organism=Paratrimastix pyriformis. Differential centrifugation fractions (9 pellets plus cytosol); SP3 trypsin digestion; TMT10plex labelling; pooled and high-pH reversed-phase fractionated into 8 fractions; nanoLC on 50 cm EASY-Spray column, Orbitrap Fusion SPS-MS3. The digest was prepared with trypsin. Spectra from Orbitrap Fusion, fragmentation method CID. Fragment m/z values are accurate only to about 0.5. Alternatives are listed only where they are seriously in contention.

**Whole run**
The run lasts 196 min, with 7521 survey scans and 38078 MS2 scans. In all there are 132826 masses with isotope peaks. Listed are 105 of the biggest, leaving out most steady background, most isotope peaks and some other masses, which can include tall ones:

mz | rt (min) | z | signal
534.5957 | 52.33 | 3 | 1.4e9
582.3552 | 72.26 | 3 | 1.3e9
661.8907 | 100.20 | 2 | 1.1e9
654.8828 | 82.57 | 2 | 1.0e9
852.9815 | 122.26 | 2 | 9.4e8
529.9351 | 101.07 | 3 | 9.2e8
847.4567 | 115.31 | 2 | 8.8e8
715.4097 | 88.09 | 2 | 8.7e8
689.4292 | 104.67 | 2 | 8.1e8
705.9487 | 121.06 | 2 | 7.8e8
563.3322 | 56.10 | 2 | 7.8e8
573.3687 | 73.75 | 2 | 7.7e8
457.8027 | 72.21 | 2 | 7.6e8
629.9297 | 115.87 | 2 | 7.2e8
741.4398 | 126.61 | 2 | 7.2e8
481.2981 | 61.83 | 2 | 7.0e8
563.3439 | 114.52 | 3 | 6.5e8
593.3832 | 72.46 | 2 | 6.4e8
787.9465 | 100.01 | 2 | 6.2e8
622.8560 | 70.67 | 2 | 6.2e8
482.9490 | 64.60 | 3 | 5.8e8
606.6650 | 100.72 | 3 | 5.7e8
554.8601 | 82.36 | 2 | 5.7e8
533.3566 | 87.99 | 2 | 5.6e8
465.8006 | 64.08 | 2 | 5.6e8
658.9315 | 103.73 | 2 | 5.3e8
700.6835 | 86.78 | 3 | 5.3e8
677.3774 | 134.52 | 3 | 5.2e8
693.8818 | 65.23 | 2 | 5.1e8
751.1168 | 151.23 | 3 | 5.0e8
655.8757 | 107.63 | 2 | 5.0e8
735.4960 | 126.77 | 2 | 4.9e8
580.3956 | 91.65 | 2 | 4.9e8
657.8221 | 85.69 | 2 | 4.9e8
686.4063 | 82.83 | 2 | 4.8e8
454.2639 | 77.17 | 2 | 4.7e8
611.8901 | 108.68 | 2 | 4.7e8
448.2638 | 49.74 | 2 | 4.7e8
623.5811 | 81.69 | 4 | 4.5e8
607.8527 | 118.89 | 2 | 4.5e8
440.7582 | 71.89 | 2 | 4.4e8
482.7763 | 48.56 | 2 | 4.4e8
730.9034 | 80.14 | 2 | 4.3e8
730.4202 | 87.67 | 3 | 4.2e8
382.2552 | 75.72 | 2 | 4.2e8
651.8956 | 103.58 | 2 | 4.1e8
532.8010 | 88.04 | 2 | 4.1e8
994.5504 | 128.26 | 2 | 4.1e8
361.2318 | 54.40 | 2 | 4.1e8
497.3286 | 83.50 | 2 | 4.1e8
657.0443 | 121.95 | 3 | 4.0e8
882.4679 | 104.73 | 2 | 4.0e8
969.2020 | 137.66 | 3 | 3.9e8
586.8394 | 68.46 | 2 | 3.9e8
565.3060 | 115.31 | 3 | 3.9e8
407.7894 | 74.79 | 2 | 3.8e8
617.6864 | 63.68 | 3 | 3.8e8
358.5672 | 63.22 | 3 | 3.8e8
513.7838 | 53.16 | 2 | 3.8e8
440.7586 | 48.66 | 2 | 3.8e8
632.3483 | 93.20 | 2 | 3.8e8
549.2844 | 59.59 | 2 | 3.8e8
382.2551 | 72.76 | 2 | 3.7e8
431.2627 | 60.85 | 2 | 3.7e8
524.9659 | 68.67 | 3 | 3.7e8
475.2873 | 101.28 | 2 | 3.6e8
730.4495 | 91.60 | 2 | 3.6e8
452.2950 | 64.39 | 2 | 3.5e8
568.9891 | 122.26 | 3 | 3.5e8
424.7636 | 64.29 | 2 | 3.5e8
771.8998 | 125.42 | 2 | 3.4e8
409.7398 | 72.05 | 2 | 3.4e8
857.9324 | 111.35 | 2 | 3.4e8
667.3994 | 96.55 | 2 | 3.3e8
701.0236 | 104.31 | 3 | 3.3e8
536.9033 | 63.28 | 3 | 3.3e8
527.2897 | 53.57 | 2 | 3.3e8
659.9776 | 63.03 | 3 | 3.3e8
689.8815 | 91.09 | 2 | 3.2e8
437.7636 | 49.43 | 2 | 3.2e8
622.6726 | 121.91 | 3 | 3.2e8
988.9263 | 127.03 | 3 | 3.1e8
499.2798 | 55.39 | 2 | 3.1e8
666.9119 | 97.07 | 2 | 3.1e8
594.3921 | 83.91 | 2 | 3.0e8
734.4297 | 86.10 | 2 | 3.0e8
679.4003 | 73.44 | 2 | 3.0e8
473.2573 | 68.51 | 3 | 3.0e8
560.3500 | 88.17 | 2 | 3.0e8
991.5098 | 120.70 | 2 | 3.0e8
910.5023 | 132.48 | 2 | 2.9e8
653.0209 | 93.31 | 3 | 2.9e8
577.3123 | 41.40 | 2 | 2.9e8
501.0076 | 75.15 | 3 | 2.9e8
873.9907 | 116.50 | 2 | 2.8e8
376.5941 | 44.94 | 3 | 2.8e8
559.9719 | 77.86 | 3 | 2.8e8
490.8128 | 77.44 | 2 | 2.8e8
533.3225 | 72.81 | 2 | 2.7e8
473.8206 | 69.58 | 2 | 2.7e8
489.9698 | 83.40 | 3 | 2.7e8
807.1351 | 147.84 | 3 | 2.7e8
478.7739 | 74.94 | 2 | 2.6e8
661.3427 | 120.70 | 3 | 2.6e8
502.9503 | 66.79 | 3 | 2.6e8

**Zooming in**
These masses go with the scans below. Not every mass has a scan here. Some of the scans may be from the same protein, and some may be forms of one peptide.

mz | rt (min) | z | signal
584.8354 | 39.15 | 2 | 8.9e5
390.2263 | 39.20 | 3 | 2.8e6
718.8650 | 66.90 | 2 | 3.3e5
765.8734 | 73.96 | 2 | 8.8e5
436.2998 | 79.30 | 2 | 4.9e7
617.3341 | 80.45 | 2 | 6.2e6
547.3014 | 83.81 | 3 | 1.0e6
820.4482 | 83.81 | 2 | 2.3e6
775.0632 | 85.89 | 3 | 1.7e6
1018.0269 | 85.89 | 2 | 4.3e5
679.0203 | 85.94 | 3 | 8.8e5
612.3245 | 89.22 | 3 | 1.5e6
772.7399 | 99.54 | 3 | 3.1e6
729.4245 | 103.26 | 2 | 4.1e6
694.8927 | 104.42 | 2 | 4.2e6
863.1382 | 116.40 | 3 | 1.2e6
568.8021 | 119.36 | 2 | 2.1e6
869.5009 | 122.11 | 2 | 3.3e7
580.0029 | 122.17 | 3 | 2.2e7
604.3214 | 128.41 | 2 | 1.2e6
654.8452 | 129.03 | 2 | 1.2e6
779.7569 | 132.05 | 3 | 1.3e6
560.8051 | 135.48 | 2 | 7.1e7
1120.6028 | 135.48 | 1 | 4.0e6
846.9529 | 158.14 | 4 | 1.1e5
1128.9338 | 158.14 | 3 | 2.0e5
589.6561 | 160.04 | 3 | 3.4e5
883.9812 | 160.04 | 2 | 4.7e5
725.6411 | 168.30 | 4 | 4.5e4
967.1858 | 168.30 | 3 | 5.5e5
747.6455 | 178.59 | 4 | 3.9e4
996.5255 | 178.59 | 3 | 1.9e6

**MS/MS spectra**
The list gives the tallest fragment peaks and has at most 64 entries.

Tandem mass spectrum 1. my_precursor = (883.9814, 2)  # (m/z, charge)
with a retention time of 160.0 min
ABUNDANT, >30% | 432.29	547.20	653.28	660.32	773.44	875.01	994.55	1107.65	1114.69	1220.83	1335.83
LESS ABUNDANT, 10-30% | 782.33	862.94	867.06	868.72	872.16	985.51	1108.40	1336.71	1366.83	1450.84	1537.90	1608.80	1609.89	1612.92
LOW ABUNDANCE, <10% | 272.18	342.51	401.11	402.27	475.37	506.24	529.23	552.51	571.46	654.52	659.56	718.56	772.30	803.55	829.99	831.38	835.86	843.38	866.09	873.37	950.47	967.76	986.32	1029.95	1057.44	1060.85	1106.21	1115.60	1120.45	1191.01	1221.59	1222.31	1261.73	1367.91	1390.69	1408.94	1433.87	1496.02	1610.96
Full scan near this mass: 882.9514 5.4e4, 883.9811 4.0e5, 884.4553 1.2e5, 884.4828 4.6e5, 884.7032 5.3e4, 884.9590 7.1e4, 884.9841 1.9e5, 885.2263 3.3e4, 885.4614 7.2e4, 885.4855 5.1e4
Marked peaks: y2 +PR = 272.18; y4 +FS = 506.24; y5 +F = 653.28; y6 +E = 782.33; y8 +LV = 994.55; y9 +I = 1107.65; y10 +I = 1220.83; y11 +D = 1335.83; y12 +D = 1450.84; b2 +(tmt)-SD = 432.29; b3 +D = 547.20; b4 +I = 660.32; b5 +I = 773.44; b7 +LV = 985.51; b8 +E = 1114.69; b9 +F = 1261.73; b10 +F = 1408.94; b11 +S = 1496.02; y11-H2O²⁺ = 659.56; y12-NH3 = 1433.87; b3-H2O = 529.23; b7-H2O = 967.76; b10-H2O = 1390.69; p-H2O²⁺ = 875.01; b7 isotope = 986.32; b8 isotope = 1115.60; y11 isotope = 1336.71
First choice: (tmt)-SDDIILVEFFSPR (0.99)

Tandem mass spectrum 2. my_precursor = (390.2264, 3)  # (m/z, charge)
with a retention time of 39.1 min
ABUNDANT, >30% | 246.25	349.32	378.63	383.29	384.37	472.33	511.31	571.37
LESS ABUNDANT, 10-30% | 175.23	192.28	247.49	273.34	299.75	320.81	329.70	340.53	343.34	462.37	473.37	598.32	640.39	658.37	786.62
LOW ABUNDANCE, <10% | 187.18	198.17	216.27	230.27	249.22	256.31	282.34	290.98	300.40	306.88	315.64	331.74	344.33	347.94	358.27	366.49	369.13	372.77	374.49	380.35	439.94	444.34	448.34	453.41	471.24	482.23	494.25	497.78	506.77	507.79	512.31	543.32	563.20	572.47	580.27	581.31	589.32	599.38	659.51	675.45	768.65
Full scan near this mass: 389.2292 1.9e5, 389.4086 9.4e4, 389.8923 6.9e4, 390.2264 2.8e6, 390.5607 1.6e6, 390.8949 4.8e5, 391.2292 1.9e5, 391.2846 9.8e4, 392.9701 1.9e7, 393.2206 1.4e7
Marked peaks: y1 +R = 175.23; y2 +A = 246.25; y3 +H = 383.29; y3²⁺ = 192.28; y4 +Q = 511.31; y4²⁺ = 256.31; y5 +S = 598.32; y5²⁺ = 299.75; y6²⁺ +V = 349.32; b1 +(tmt)-I = 343.34; b2 +E = 472.33; b3 +V = 571.37; b4 +S = 658.37; b4²⁺ = 329.70; b5 +Q = 786.62; b6²⁺ +H = 462.37; b7²⁺ +A = 497.78; y4-NH3 = 494.25; y5-NH3 = 581.31; b4-H2O = 640.39; b4-H2O²⁺ = 320.81; a2 = 444.34; b2 isotope = 473.37; y4 isotope = 512.31; b3 isotope = 572.47; y5 isotope = 599.38; b4 isotope = 659.51
First choice: (tmt)-IEVSQHAR (0.99)

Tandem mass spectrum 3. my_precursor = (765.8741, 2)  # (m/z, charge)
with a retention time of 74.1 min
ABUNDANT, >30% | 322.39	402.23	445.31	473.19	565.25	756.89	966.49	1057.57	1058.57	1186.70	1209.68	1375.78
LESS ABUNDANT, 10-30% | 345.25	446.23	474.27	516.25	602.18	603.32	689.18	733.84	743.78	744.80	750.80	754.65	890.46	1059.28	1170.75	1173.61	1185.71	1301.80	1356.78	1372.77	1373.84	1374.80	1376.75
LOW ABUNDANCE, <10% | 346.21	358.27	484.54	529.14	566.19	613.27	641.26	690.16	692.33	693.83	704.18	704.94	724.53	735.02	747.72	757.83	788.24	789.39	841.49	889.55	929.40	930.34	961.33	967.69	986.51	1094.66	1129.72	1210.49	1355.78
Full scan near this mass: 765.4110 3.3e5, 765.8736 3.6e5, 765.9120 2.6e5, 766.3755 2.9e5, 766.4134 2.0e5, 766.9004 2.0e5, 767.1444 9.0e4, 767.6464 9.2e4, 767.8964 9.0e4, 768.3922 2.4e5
Marked peaks: y2 +FR = 322.39; y4 +QD = 565.25; y10 = 1173.61; b1 +(tmt)-Q = 358.27; b2 +S = 445.31; b3 +A = 516.25; b7 = 966.49; b8 +Q = 1094.66; b9 +D = 1209.68; b10 +F = 1356.78; p-H2O²⁺ = 756.89; b2 isotope = 446.23; y4 isotope = 566.19; b9 isotope = 1210.49
First choice: (tmt)-QSASTFDQDFR (0.99)

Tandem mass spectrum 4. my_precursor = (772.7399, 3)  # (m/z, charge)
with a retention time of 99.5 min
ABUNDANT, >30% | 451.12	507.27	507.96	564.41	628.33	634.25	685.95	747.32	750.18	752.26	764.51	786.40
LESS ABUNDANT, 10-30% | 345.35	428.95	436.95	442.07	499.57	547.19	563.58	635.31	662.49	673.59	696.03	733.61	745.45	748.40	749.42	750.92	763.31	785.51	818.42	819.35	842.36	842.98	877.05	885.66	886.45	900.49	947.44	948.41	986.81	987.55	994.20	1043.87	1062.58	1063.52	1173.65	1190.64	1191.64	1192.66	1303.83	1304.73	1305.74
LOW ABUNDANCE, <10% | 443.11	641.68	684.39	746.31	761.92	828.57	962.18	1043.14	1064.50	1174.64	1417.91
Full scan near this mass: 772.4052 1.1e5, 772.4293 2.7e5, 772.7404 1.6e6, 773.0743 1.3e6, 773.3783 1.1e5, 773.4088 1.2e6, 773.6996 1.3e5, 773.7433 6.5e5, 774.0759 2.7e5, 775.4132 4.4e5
Marked peaks: y3 +VAR = 345.35; y5 +SD = 547.19; y6 +S = 634.25; y7 +I = 747.32; y8 +A = 818.42; y9 +E = 947.44; y11 +QD = 1190.64; b4 = 662.49; b5 +T = 763.31; b6 +H = 900.49; b6²⁺ = 451.12; b7²⁺ +L = 507.27; b9²⁺ +LQ = 628.33; b11²⁺ +DE = 750.18; b12²⁺ +A = 785.51; b13²⁺ +I = 842.36; b14²⁺ +S = 885.66; b16²⁺ +SD = 986.81; b5-H2O = 745.45; y10 or b18-H2O²⁺ = 1062.58; y6 isotope = 635.31; y7 isotope = 748.40; y8 isotope = 819.35
First choice: (tmt)-TPAYTHLLQDEAISSDVAR (0.99)

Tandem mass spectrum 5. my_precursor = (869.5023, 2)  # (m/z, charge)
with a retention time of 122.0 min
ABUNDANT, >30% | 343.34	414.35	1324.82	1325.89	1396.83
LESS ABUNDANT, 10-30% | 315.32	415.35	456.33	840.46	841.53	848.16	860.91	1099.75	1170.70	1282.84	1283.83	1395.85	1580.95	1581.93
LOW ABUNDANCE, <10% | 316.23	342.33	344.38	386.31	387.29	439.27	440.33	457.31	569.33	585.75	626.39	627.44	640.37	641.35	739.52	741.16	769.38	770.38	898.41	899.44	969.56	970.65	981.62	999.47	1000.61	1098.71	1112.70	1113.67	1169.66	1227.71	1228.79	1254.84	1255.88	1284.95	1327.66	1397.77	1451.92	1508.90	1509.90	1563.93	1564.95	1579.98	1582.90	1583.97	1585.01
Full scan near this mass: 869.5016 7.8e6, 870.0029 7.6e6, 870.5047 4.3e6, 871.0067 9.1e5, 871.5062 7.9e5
Marked peaks: y4 = 456.33; y5 +L = 569.33; y6 +G = 626.39; y7 +L = 739.52; y8 +T = 840.46; y9 +E = 969.56; y10 +E = 1098.71; y11 +E = 1227.71; y12 +P = 1324.82; y13 +A = 1395.85; b1 +(tmt)-L = 343.34; b2 +A = 414.35; b4 +PE = 640.37; b5 +E = 769.38; b6 +E = 898.41; b7 +T = 999.47; b8 +L = 1112.70; b9 +G = 1169.66; b10 +L = 1282.84; b13 +PAI = 1563.93; y3-NH3 = 342.33; y4-NH3 = 439.27; b7-H2O = 981.62; a1 = 315.32; a2 = 386.31; a10 = 1254.84; b2 isotope = 415.35; y4-NH3 isotope = 440.33; y6 isotope = 627.44; b4 isotope = 641.35
First choice: (tmt)-LAPEEETLGLPAIR (0.99)

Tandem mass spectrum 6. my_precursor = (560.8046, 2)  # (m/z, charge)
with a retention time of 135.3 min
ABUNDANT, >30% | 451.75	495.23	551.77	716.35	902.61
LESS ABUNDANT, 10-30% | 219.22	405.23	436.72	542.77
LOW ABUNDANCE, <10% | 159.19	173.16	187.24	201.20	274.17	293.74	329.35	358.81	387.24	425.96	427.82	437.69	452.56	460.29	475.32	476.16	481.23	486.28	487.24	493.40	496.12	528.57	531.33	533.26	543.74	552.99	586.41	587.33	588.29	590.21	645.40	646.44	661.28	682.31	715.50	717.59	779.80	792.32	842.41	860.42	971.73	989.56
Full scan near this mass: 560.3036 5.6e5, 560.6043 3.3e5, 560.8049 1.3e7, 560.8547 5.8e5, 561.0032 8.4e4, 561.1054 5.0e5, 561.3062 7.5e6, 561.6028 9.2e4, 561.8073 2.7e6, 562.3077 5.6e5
Marked peaks: y2 +SL = 219.22; y3 +W = 405.23; y7 = 661.28; y8 +M = 792.32; b2 +(tmt)-VM = 460.29; b3 +A = 531.33; b5 +GG = 645.40; b6 +A = 716.35; b7 +W = 902.61; b8 +S = 989.56; p-H2O²⁺ = 551.77; imm. W = 159.19
First choice: (tmt)-VMAGGAWSL (0.99)

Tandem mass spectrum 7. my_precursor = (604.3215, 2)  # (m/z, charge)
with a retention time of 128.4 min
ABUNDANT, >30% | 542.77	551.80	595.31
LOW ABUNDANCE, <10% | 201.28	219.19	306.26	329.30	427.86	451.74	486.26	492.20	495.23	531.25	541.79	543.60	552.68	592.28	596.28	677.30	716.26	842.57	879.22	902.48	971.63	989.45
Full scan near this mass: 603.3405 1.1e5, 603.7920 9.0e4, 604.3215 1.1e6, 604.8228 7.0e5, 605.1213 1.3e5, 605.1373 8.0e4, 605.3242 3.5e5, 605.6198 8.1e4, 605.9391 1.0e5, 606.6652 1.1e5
Against scan 6, the neutral mass is about 87.03 Da heavier. Recurring here: scan 6's b6, b7 and b8. Moved by the same mass: scan 6's y3 to 492.20 (y4 here).
Marked peaks: y2 +LS = 219.19; y4 +WS = 492.20; b6 = 716.26; b7 +W = 902.48; b8 +S = 989.45; b8-H2O = 971.63; p-H2O²⁺ = 595.31
First choice: (tmt)-VMAGGAWSLS (0.99)

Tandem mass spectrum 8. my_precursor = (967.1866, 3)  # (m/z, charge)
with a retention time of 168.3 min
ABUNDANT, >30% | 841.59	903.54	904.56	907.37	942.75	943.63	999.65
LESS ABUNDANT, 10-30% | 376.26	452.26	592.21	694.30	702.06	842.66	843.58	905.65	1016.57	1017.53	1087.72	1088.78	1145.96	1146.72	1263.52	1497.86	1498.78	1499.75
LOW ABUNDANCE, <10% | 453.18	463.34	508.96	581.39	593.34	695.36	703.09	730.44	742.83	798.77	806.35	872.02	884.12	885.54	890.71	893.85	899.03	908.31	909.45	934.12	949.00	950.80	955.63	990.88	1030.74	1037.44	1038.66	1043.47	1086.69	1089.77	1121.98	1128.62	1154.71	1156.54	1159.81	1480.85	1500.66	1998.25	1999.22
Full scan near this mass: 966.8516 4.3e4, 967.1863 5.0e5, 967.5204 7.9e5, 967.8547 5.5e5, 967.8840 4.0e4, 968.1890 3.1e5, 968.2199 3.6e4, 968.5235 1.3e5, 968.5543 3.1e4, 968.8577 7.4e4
Marked peaks: y1 +K(tmt) = 376.26; y2 +S = 463.34; y3 +E = 592.21; y5 +TL = 806.35; y6 +P = 903.54; y6²⁺ = 452.26; y7 +L = 1016.57; y7²⁺ = 508.96; y8 +A = 1087.72; y11²⁺ +PFA = 702.06; b3 +(tmt)-STY = 581.39; b4 +I = 694.30; b5 +F = 841.59; b7 +PV = 1037.44; b11 = 1497.86; b14²⁺ +PFA = 907.37; b15²⁺ +A = 942.75; b19²⁺ = 1154.71; y6-H2O = 885.54; b9-H2O = 1263.52; b17-H2O²⁺ = 1038.66; b5 isotope = 842.66; y8 isotope = 1088.78
First choice: (tmt)-STYIFPVDETDPFAALPTLESK(tmt) (0.99)

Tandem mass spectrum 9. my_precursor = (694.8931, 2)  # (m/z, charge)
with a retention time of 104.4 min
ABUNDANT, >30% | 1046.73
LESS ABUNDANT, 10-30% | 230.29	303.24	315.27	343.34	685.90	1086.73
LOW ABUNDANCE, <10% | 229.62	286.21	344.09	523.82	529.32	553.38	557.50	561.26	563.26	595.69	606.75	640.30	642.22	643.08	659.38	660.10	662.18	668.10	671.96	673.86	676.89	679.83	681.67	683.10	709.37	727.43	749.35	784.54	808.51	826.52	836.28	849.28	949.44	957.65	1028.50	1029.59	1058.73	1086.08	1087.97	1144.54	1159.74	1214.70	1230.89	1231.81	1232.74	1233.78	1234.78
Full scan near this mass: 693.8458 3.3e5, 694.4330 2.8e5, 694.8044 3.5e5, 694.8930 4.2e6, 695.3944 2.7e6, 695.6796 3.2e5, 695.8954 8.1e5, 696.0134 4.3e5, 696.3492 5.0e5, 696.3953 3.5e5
Marked peaks: y2 +QR = 303.24; y6 = 749.35; y7 +S = 836.28; y9 +PL = 1046.73; b1 +(tmt)-L = 343.34; b3 +PL = 553.38; b4 +S = 640.30; b5 +S = 727.43; b6 +V = 826.52; b7 +M = 957.65; b8 +E = 1086.73; b9 +Q = 1214.70; y2-NH3 = 286.21; a1 = 315.27; p-H2O²⁺ = 685.90
First choice: (tmt)-LPLSSVMEQR (0.99)

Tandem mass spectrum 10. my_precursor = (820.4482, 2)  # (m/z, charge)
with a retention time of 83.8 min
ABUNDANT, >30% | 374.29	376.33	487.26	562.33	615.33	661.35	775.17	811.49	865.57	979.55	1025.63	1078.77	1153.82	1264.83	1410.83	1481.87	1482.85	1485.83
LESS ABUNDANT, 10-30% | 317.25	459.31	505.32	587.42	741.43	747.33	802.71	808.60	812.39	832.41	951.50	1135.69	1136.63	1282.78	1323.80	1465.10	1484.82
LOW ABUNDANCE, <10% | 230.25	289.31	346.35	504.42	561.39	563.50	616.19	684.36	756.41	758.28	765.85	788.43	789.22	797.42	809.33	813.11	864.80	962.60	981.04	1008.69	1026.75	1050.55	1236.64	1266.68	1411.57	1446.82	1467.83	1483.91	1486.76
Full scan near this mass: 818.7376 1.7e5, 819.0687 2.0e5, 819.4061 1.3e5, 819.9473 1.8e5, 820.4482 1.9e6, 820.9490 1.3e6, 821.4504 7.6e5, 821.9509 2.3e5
Marked peaks: y1 +K(tmt) = 376.33; y2 +E = 505.32; y3 +G = 562.33; y4 +V = 661.35; y5 +F = 808.60; y6 +G = 865.57; y7 +C(cam) = 1025.63; y8 +Q = 1153.82; y9 +I = 1266.68; y10 +G = 1323.80; b1 +(tmt)-S = 317.25; b2 +G = 374.29; b3 +I = 487.26; b4 +Q = 615.33; b6 +C(cam)G = 832.41; b7 +F = 979.55; b8 +V = 1078.77; b9 +G = 1135.69; b10 +E = 1264.83; y7-NH3 = 1008.69; y7-H2O²⁺ = 504.42; y8-NH3 = 1136.63; b5-NH3 = 758.28; b7-NH3 = 962.60; a1 = 289.31; a2 = 346.35; a3 = 459.31; a4 = 587.42; a7 = 951.50; a8 = 1050.55; a10 = 1236.64; p-H2O²⁺ = 811.49; y3 isotope = 563.50; b4 isotope = 616.19; y7 isotope = 1026.75
First choice: (tmt)-SGIQC(cam)GFVGEK(tmt) (0.99)

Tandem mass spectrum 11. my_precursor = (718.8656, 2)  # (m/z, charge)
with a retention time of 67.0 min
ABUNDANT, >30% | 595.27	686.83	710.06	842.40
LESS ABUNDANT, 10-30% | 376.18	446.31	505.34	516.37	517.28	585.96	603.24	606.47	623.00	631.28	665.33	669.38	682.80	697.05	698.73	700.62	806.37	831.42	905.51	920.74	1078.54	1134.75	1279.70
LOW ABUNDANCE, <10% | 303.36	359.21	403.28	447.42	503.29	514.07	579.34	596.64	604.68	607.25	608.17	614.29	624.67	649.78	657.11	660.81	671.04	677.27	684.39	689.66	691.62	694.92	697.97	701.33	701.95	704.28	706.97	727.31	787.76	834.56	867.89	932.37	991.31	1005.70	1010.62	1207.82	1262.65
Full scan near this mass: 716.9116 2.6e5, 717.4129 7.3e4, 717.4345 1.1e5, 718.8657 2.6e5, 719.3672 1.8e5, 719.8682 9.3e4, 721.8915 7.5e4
Marked peaks: y3 +GAR = 303.36; y5 +YQ(deam) = 595.27; y9 = 991.31; y10 +S = 1078.54; b1 +(tmt)-E = 359.21; b2 +S = 446.31; b3 +A = 517.28; b4 +P = 614.29; b5 +I = 727.31; b6 +D = 842.40; b7 +Y = 1005.70; b8 +Q(deam) = 1134.75; b10 +GA = 1262.65; y7-NH3 = 806.37; y7-H2O²⁺ = 403.28; p-H2O²⁺ = 710.06
First choice: (tmt)-ESAPIDYQ(deam)GAR (0.98)

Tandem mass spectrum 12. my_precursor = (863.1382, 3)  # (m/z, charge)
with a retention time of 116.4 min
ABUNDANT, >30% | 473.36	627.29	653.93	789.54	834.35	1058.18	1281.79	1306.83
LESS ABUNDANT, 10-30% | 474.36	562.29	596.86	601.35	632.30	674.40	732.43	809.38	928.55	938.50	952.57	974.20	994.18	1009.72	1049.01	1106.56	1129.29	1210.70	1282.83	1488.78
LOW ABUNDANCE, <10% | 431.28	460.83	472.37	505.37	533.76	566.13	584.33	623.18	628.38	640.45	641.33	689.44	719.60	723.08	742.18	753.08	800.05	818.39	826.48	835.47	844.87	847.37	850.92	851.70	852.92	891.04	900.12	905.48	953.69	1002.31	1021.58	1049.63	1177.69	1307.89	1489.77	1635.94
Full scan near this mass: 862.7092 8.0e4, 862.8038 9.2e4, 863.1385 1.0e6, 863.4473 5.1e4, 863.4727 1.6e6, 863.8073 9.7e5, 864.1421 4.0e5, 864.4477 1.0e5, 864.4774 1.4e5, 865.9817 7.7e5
Marked peaks: y2 +PK(tmt) = 473.36; y3 +Q = 601.35; y4 +M = 732.43; y5 +G = 789.54; y6 +Y = 952.57; y10 = 1306.83; y10²⁺ = 653.93; y11²⁺ +A = 689.44; b2 +(tmt)-SN = 431.28; b4 +PV = 627.29; b7 +PTL = 938.50; b8 +A = 1009.72; b8²⁺ = 505.37; b11 +GGS = 1210.70; b12 +A = 1281.79; b12²⁺ = 641.33; b16 = 1635.94; b17²⁺ +Y = 900.12; b18²⁺ +G = 928.55; b19²⁺ +M = 994.18; b20²⁺ +Q = 1058.18; y3-NH3 = 584.33; y19-H2O²⁺ = 1021.58; b11-H2O²⁺ = 596.86; b12-H2O²⁺ = 632.30; b16-H2O²⁺ = 809.38; b17-H2O²⁺ = 891.04; b20-H2O²⁺ = 1049.01; y7²⁺ or b9²⁺ = 533.76; b21²⁺ or b10-NH3 = 1106.56; y2 isotope = 474.36; b4 isotope = 628.38; y6 isotope = 953.69; b12 isotope = 1282.83; y10 isotope = 1307.89
First choice: (tmt)-SNPVPTLAGGSAPGSLYGMQPK(tmt) (0.99)

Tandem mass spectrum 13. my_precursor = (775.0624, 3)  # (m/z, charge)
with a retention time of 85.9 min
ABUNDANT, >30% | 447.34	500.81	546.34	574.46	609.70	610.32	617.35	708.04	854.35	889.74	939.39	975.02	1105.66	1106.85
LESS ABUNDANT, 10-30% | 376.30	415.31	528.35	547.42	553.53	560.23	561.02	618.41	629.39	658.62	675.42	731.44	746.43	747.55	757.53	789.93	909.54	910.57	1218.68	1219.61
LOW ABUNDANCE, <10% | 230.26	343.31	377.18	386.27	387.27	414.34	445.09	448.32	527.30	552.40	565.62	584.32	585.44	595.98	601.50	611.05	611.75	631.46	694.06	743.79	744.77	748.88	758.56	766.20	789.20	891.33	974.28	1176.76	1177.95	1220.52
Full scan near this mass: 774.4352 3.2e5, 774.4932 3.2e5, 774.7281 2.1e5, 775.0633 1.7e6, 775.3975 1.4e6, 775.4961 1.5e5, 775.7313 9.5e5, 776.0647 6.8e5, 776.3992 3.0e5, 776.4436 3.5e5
Marked peaks: y1 +K(tmt) = 376.30; y2 +A = 447.34; y3 +V = 546.34; y4 +A = 617.35; y5 +E = 746.43; y6 +Y = 909.54; y8 +PV = 1105.66; y8²⁺ = 553.53; y9 +A = 1176.76; b3 +(tmt)-C(cam)GH = 584.32; b6²⁺ +C(cam)QQ = 500.81; b7²⁺ +F = 574.46; b8 +A = 1218.68; b8²⁺ = 609.70; b9²⁺ +P = 658.62; b10²⁺ +V = 708.04; b13²⁺ +YEA = 889.74; b15²⁺ +VA = 974.28; y3-H2O = 528.35; b5-H2O or b12²⁺ = 854.35; y14²⁺ or b14²⁺ = 939.39; y1 isotope = 377.18; y2 isotope = 448.32; y3 isotope = 547.42; y4 isotope = 618.41; y5 isotope = 747.55; y6 isotope = 910.57; y9 isotope = 1177.95; b8 isotope = 1219.61
First choice: (tmt)-C(cam)GHC(cam)QQFAPVYEAVAK(tmt) (0.99)

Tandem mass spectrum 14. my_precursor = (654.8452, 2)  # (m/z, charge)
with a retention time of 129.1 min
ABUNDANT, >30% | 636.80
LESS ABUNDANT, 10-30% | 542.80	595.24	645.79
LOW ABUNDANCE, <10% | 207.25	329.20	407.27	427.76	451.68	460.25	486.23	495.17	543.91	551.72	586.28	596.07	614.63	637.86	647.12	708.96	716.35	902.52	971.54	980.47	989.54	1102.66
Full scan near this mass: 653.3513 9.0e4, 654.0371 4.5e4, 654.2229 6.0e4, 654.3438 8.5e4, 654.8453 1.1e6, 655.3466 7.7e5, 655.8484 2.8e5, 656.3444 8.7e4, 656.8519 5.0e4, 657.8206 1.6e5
Compared with scan 7, this peptide measures about 101.05 Da heavier. Recurring here: that scan's b6, b7 and b8.
Marked peaks: y4 = 407.27; b6 = 716.35; b7 +W = 902.52; b8 +S = 989.54; b9 +L = 1102.66; b8-H2O = 971.54; p-H2O²⁺ = 645.79
First choice: (tmt)-VMAGGAWSLST (0.90)

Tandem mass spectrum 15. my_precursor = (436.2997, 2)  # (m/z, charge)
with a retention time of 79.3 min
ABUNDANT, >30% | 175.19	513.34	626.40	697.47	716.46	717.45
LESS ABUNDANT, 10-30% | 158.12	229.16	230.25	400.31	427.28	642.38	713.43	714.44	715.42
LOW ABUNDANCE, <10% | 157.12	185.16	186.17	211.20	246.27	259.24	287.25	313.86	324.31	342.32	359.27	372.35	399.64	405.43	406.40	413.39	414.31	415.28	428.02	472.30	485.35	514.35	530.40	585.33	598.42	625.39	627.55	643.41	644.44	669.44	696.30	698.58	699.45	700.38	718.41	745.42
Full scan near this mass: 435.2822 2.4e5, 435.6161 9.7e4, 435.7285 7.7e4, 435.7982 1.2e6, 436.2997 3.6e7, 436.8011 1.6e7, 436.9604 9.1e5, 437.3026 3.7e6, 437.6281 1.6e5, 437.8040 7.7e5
Marked peaks: none
First choice: no reliable match

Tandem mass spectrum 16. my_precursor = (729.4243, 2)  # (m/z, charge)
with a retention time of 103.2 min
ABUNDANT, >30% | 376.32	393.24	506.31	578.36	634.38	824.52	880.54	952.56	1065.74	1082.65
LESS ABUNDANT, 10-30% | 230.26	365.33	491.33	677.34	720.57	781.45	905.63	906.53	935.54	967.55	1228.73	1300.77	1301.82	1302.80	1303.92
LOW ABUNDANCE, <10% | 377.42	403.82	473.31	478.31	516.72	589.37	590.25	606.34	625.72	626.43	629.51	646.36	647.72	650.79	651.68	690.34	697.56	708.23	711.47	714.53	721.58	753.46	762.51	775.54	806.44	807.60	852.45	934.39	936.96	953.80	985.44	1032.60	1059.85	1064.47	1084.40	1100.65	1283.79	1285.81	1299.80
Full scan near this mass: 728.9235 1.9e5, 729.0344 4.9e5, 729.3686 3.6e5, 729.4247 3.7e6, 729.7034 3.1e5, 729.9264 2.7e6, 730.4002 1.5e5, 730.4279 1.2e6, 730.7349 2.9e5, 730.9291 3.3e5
Marked peaks: y1 +K(tmt) = 376.32; y2 +D = 491.33; y3 +S = 578.36; y4 +V = 677.34; y5 +F = 824.52; y6 +Q = 952.56; y7 +I = 1065.74; b1 +(tmt)-Y = 393.24; b2 +I = 506.31; b3 +Q = 634.38; b4 +F = 781.45; b5 +V = 880.54; b6 +S = 967.55; b7 +D = 1082.65; y2-H2O = 473.31; y5-H2O = 806.44; y6-NH3 = 935.54; a1 = 365.33; a2 = 478.31; a3 = 606.34; a4 = 753.46; p-H2O²⁺ = 720.57; y1 isotope = 377.42; y5-H2O isotope = 807.60
First choice: (tmt)-YIQFVSDK(tmt) (0.99)

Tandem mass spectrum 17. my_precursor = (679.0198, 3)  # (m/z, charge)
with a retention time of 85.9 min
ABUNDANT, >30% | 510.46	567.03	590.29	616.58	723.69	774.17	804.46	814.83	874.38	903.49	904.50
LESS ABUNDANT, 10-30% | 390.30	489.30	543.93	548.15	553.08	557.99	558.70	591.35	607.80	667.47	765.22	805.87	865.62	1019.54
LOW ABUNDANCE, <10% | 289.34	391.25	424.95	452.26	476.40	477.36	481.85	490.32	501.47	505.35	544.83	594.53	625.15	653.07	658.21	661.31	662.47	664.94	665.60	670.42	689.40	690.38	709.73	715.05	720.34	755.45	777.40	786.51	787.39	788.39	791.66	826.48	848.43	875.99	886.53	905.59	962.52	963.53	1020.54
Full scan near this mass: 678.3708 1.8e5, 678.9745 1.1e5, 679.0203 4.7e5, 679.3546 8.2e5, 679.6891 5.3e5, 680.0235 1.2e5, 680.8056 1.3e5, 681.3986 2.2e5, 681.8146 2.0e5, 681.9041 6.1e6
Marked peaks: y2 +NR = 289.34; y4 +VT = 489.30; y5 +T = 590.29; y6 +V = 689.40; y7 +D = 804.46; y8 +V = 903.49; y8²⁺ = 452.26; y11²⁺ +NGI = 594.53; b5 = 720.34; b6 +G = 777.40; b7 +A = 848.43; b8 +N = 962.52; b9 +G = 1019.54; b9²⁺ = 510.46; b10²⁺ +I = 567.03; b11²⁺ +V = 616.58; b13²⁺ +DV = 723.69; b14²⁺ +T = 774.17; b16²⁺ +VT = 874.38; y7-H2O = 786.51; y8-NH3 = 886.53; b10-H2O²⁺ = 557.99; y3 or b1 = 390.30; b11-H2O²⁺ or b11-NH3²⁺ = 607.80; y4 isotope = 490.32; y5 isotope = 591.35; y8 isotope = 904.50; b8 isotope = 963.53; b9 isotope = 1020.54
First choice: (tmt)-C(cam)TTGAGANGIVDVTVTNR (0.99)

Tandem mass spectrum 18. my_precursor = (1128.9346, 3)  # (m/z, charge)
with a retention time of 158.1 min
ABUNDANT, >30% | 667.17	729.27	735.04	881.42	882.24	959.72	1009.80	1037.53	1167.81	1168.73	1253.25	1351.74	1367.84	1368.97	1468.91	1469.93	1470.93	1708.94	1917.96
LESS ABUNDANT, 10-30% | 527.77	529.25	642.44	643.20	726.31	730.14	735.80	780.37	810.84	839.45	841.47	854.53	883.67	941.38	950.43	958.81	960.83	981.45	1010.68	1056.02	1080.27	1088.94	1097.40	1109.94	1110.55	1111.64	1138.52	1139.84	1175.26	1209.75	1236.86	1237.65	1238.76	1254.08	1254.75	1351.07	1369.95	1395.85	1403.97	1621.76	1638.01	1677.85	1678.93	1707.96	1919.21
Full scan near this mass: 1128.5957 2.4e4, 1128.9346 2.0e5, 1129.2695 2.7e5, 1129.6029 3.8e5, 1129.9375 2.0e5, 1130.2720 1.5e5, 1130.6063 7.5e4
Marked peaks: y6 = 667.17; y7 +L = 780.37; y8 +T = 881.42; y10 +GV = 1037.53; y11 +T = 1138.52; y12 +A = 1209.75; y14 +DA = 1395.85; y16²⁺ +PQ = 810.84; y17 +G = 1677.85; y17²⁺ = 839.45; y20²⁺ +PAA = 958.81; y21²⁺ +T = 1009.80; y23²⁺ +SI = 1109.94; b3 +(tmt)-ELG = 529.25; b4 +L = 642.44; b5 +S = 729.27; b7 +PD = 941.38; b9 +LL = 1167.81; b10 +S = 1254.75; b11 +I = 1367.84; b12 +T = 1468.91; b12²⁺ = 735.04; b15 +PAA = 1707.96; b20²⁺ = 1088.94; b5 isotope = 730.14; y8 isotope = 882.24; b9 isotope = 1168.73; b11 isotope = 1368.97; b12 isotope = 1469.93; y17 isotope = 1678.93
First choice: (tmt)-ELGLSPDLLSITPAAGPQDAATGVTLSGSNFR (0.99)

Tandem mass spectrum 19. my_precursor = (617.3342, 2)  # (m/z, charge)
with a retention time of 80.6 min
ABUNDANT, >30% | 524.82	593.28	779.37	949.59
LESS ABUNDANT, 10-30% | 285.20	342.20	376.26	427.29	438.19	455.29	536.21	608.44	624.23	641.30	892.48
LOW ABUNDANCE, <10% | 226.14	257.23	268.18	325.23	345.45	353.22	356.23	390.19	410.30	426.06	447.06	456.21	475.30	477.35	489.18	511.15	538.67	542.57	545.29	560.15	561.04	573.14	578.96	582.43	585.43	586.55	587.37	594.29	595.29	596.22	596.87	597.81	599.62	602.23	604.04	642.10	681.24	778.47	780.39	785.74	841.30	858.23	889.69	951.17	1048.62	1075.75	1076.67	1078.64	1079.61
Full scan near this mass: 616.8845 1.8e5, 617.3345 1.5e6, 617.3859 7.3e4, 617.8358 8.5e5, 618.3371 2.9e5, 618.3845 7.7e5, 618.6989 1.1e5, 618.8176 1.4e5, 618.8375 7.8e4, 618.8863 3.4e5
Marked peaks: y1 +K(tmt) = 376.26; y2 +C(cam) = 536.21; y3 +G = 593.28; y4 +W = 779.37; y4²⁺ = 390.19; y5 +I = 892.48; y6 +G = 949.59; y6²⁺ = 475.30; y7²⁺ +V = 524.82; b3 +NAV = 285.20; b4 +G = 342.20; b5 +I = 455.29; b6 +W = 641.30; b8 +GC(cam) = 858.23; b3-NH3 = 268.18; b4-NH3 = 325.23; b5-NH3 = 438.19; b6-NH3 = 624.23; b7-NH3 = 681.24; b8-NH3 = 841.30; a5 = 427.29; p-H2O²⁺ = 608.44; b5 isotope = 456.21; y3 isotope = 594.29; b6 isotope = 642.10; y4 isotope = 780.39
First choice: NAVGIWGC(cam)K(tmt) (0.99)

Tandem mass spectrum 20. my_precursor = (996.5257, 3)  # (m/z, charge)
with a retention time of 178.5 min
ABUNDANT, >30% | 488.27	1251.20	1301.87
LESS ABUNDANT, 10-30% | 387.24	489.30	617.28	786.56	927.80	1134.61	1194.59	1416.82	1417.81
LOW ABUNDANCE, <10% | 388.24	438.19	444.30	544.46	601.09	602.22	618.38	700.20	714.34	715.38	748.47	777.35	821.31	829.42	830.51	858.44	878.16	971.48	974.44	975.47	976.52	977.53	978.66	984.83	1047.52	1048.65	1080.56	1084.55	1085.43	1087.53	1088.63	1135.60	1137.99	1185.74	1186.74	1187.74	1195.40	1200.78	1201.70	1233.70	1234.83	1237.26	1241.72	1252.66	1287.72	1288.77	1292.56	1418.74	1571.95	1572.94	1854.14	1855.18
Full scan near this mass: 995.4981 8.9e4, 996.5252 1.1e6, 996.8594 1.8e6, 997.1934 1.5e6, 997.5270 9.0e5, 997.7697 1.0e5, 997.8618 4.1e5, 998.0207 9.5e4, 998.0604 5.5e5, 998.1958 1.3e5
Marked peaks: y3 +PDR = 387.24; y4 +T = 488.27; y7 +DLI = 829.42; y8 +F = 976.52; y9 +A = 1047.52; y10 +S = 1134.61; y11 +V = 1233.70; y15 = 1571.95; y15²⁺ = 786.56; b4 = 617.28; b7 +PPY = 974.44; b8 +L = 1087.53; b9 +L = 1200.78; b10 +S = 1287.72; b11 +E = 1416.82; b15²⁺ = 878.16; b16 +V = 1854.14; b16²⁺ = 927.80; b21²⁺ = 1194.59; b9²⁺ or y5 = 601.09; y3 isotope = 388.24; y4 isotope = 489.30; b4 isotope = 618.38; y7 isotope = 830.51; b7 isotope = 975.47; y8 isotope = 977.53; y9 isotope = 1048.65; b8 isotope = 1088.63; y10 isotope = 1135.60; b9 isotope = 1201.70; y11 isotope = 1234.83; b10 isotope = 1288.77; y15 isotope = 1572.94; b16 isotope = 1855.18
First choice: (tmt)-SQGDPPYLLSEPGALVSAFDLITPDR (0.99)

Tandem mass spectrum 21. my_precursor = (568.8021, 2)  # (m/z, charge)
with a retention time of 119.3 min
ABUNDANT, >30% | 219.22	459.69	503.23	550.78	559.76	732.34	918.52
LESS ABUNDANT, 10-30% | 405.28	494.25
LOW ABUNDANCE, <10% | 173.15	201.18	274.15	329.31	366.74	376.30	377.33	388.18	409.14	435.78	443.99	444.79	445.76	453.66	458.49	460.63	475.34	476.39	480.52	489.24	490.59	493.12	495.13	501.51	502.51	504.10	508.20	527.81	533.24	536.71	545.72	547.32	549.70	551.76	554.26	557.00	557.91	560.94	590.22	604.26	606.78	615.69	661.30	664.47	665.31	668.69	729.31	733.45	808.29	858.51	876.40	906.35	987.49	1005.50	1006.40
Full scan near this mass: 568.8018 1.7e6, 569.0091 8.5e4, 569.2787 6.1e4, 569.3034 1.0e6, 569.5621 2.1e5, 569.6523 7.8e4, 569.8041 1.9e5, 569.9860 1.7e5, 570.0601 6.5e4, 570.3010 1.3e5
Against scan 6, the neutral mass is about 15.99 Da heavier. Shared peaks include that scan's y2 and y3. Shifted by that mass: that scan's b3 to 547.32, b6 to 732.34, b7 to 918.52, b8 to 1005.50.
Marked peaks: y2 +SL = 219.22; y3 +W = 405.28; y5 +GA = 533.24; y6 +G = 590.22; b1 +(tmt)-V = 329.31; b3 +M(ox)A = 547.32; b4 +G = 604.26; b6 +GA = 732.34; b7 +W = 918.52; b8 +S = 1005.50; b8-H2O = 987.49; p-H2O²⁺ = 559.76; b6 isotope = 733.45; b8 isotope = 1006.40
First choice: (tmt)-VM(ox)AGGAWSL (0.99)

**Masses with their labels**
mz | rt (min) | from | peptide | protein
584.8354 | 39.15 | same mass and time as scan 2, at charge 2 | (tmt)-IEVSQHAR | Large subunit ribosomal protein L37A (A0ABQ9YMS9)
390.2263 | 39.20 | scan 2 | (tmt)-IEVSQHAR | Large subunit ribosomal protein L37A (A0ABQ9YMS9)
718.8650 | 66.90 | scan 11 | (tmt)-ESAPIDYQ(deam)GAR | PDI protein A prpA (A0ABQ8UHW5)
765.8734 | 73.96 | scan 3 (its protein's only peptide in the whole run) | (tmt)-QSASTFDQDFR | BTB domain-containing protein (A0ABQ8UIV8) (rests on one peptide)
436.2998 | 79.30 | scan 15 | not assigned | -
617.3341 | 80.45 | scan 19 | NAVGIWGC(cam)K(tmt) | Large subunit ribosomal protein L37A (A0ABQ9YMS9)
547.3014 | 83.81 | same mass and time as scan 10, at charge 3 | (tmt)-SGIQC(cam)GFVGEK(tmt) | PDI protein A prpA (A0ABQ8UHW5)
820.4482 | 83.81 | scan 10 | (tmt)-SGIQC(cam)GFVGEK(tmt) | PDI protein A prpA (A0ABQ8UHW5)
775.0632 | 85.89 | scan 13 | (tmt)-C(cam)GHC(cam)QQFAPVYEAVAK(tmt) | PDI protein A prpA (A0ABQ8UHW5)
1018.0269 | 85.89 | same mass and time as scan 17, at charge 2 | (tmt)-C(cam)TTGAGANGIVDVTVTNR | Phospholipase D (A0ABQ8URV9)
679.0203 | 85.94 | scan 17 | (tmt)-C(cam)TTGAGANGIVDVTVTNR | Phospholipase D (A0ABQ8URV9)
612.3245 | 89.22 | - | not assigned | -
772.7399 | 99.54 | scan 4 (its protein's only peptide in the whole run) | (tmt)-TPAYTHLLQDEAISSDVAR | Uncharacterized protein (A0ABQ8UNZ8) (rests on one peptide)
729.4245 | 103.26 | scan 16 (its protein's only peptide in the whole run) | (tmt)-YIQFVSDK(tmt) | Glutamate--cysteine ligase (A0ABQ8U3M7) (rests on one peptide)
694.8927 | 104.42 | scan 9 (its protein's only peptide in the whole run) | (tmt)-LPLSSVMEQR | Exosome complex exonuclease RRP4 (A0ABQ8UGW2) (rests on one peptide)
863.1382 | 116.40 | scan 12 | (tmt)-SNPVPTLAGGSAPGSLYGMQPK(tmt) | Uncharacterized protein (A0ABQ8UF43)
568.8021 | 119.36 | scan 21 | (tmt)-VM(ox)AGGAWSL | Large subunit ribosomal protein L37A (A0ABQ9YMS9)
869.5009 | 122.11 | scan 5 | (tmt)-LAPEEETLGLPAIR | PDI protein A prpA (A0ABQ8UHW5)
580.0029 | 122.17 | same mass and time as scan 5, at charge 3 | (tmt)-LAPEEETLGLPAIR | PDI protein A prpA (A0ABQ8UHW5)
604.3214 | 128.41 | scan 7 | (tmt)-VMAGGAWSLS | Large subunit ribosomal protein L37A (A0ABQ9YMS9)
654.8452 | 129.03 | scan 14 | (tmt)-VMAGGAWSLST | Large subunit ribosomal protein L37A (A0ABQ9YMS9)
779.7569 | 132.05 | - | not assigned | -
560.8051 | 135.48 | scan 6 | (tmt)-VMAGGAWSL | Large subunit ribosomal protein L37A (A0ABQ9YMS9)
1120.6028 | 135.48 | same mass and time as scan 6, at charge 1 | (tmt)-VMAGGAWSL | Large subunit ribosomal protein L37A (A0ABQ9YMS9)
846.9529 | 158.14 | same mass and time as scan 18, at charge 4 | (tmt)-ELGLSPDLLSITPAAGPQDAATGVTLSGSNFR | Phospholipase D (A0ABQ8URV9)
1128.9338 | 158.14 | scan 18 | (tmt)-ELGLSPDLLSITPAAGPQDAATGVTLSGSNFR | Phospholipase D (A0ABQ8URV9)
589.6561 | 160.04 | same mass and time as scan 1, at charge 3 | (tmt)-SDDIILVEFFSPR | PDI protein A prpA (A0ABQ8UHW5)
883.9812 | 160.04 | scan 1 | (tmt)-SDDIILVEFFSPR | PDI protein A prpA (A0ABQ8UHW5)
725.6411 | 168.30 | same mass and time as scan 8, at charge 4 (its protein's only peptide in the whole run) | (tmt)-STYIFPVDETDPFAALPTLESK(tmt) | Uncharacterized protein (A0ABQ8U9M9) (rests on one peptide)
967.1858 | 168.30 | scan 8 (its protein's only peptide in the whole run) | (tmt)-STYIFPVDETDPFAALPTLESK(tmt) | Uncharacterized protein (A0ABQ8U9M9) (rests on one peptide)
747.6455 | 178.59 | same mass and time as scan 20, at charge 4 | (tmt)-SQGDPPYLLSEPGALVSAFDLITPDR | Phospholipase D (A0ABQ8URV9)
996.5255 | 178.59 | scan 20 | (tmt)-SQGDPPYLLSEPGALVSAFDLITPDR | Phospholipase D (A0ABQ8URV9)

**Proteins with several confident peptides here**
- Scans 1, 5, 10, 11 and 13: 5 peptides of PDI protein A prpA (PAPYR_5356, A0ABQ8UHW5). These scans cover residues 47-75, 133-143, 206-216 and 228-241 of its 474 residues.
- Scans 2, 6, 7, 14, 19 and 21: 5 peptides of Large subunit ribosomal protein L37A (PAPYR_6528, A0ABQ9YMS9). These scans cover residues 34-41, 55-63 and 68-78 of its 96 residues.
- Scans 17, 18 and 20: 3 peptides of Phospholipase D (PAPYR_1545, A0ABQ8URV9). These scans cover residues 1501-1526, 2429-2446 and 2547-2578 of its 3016 residues.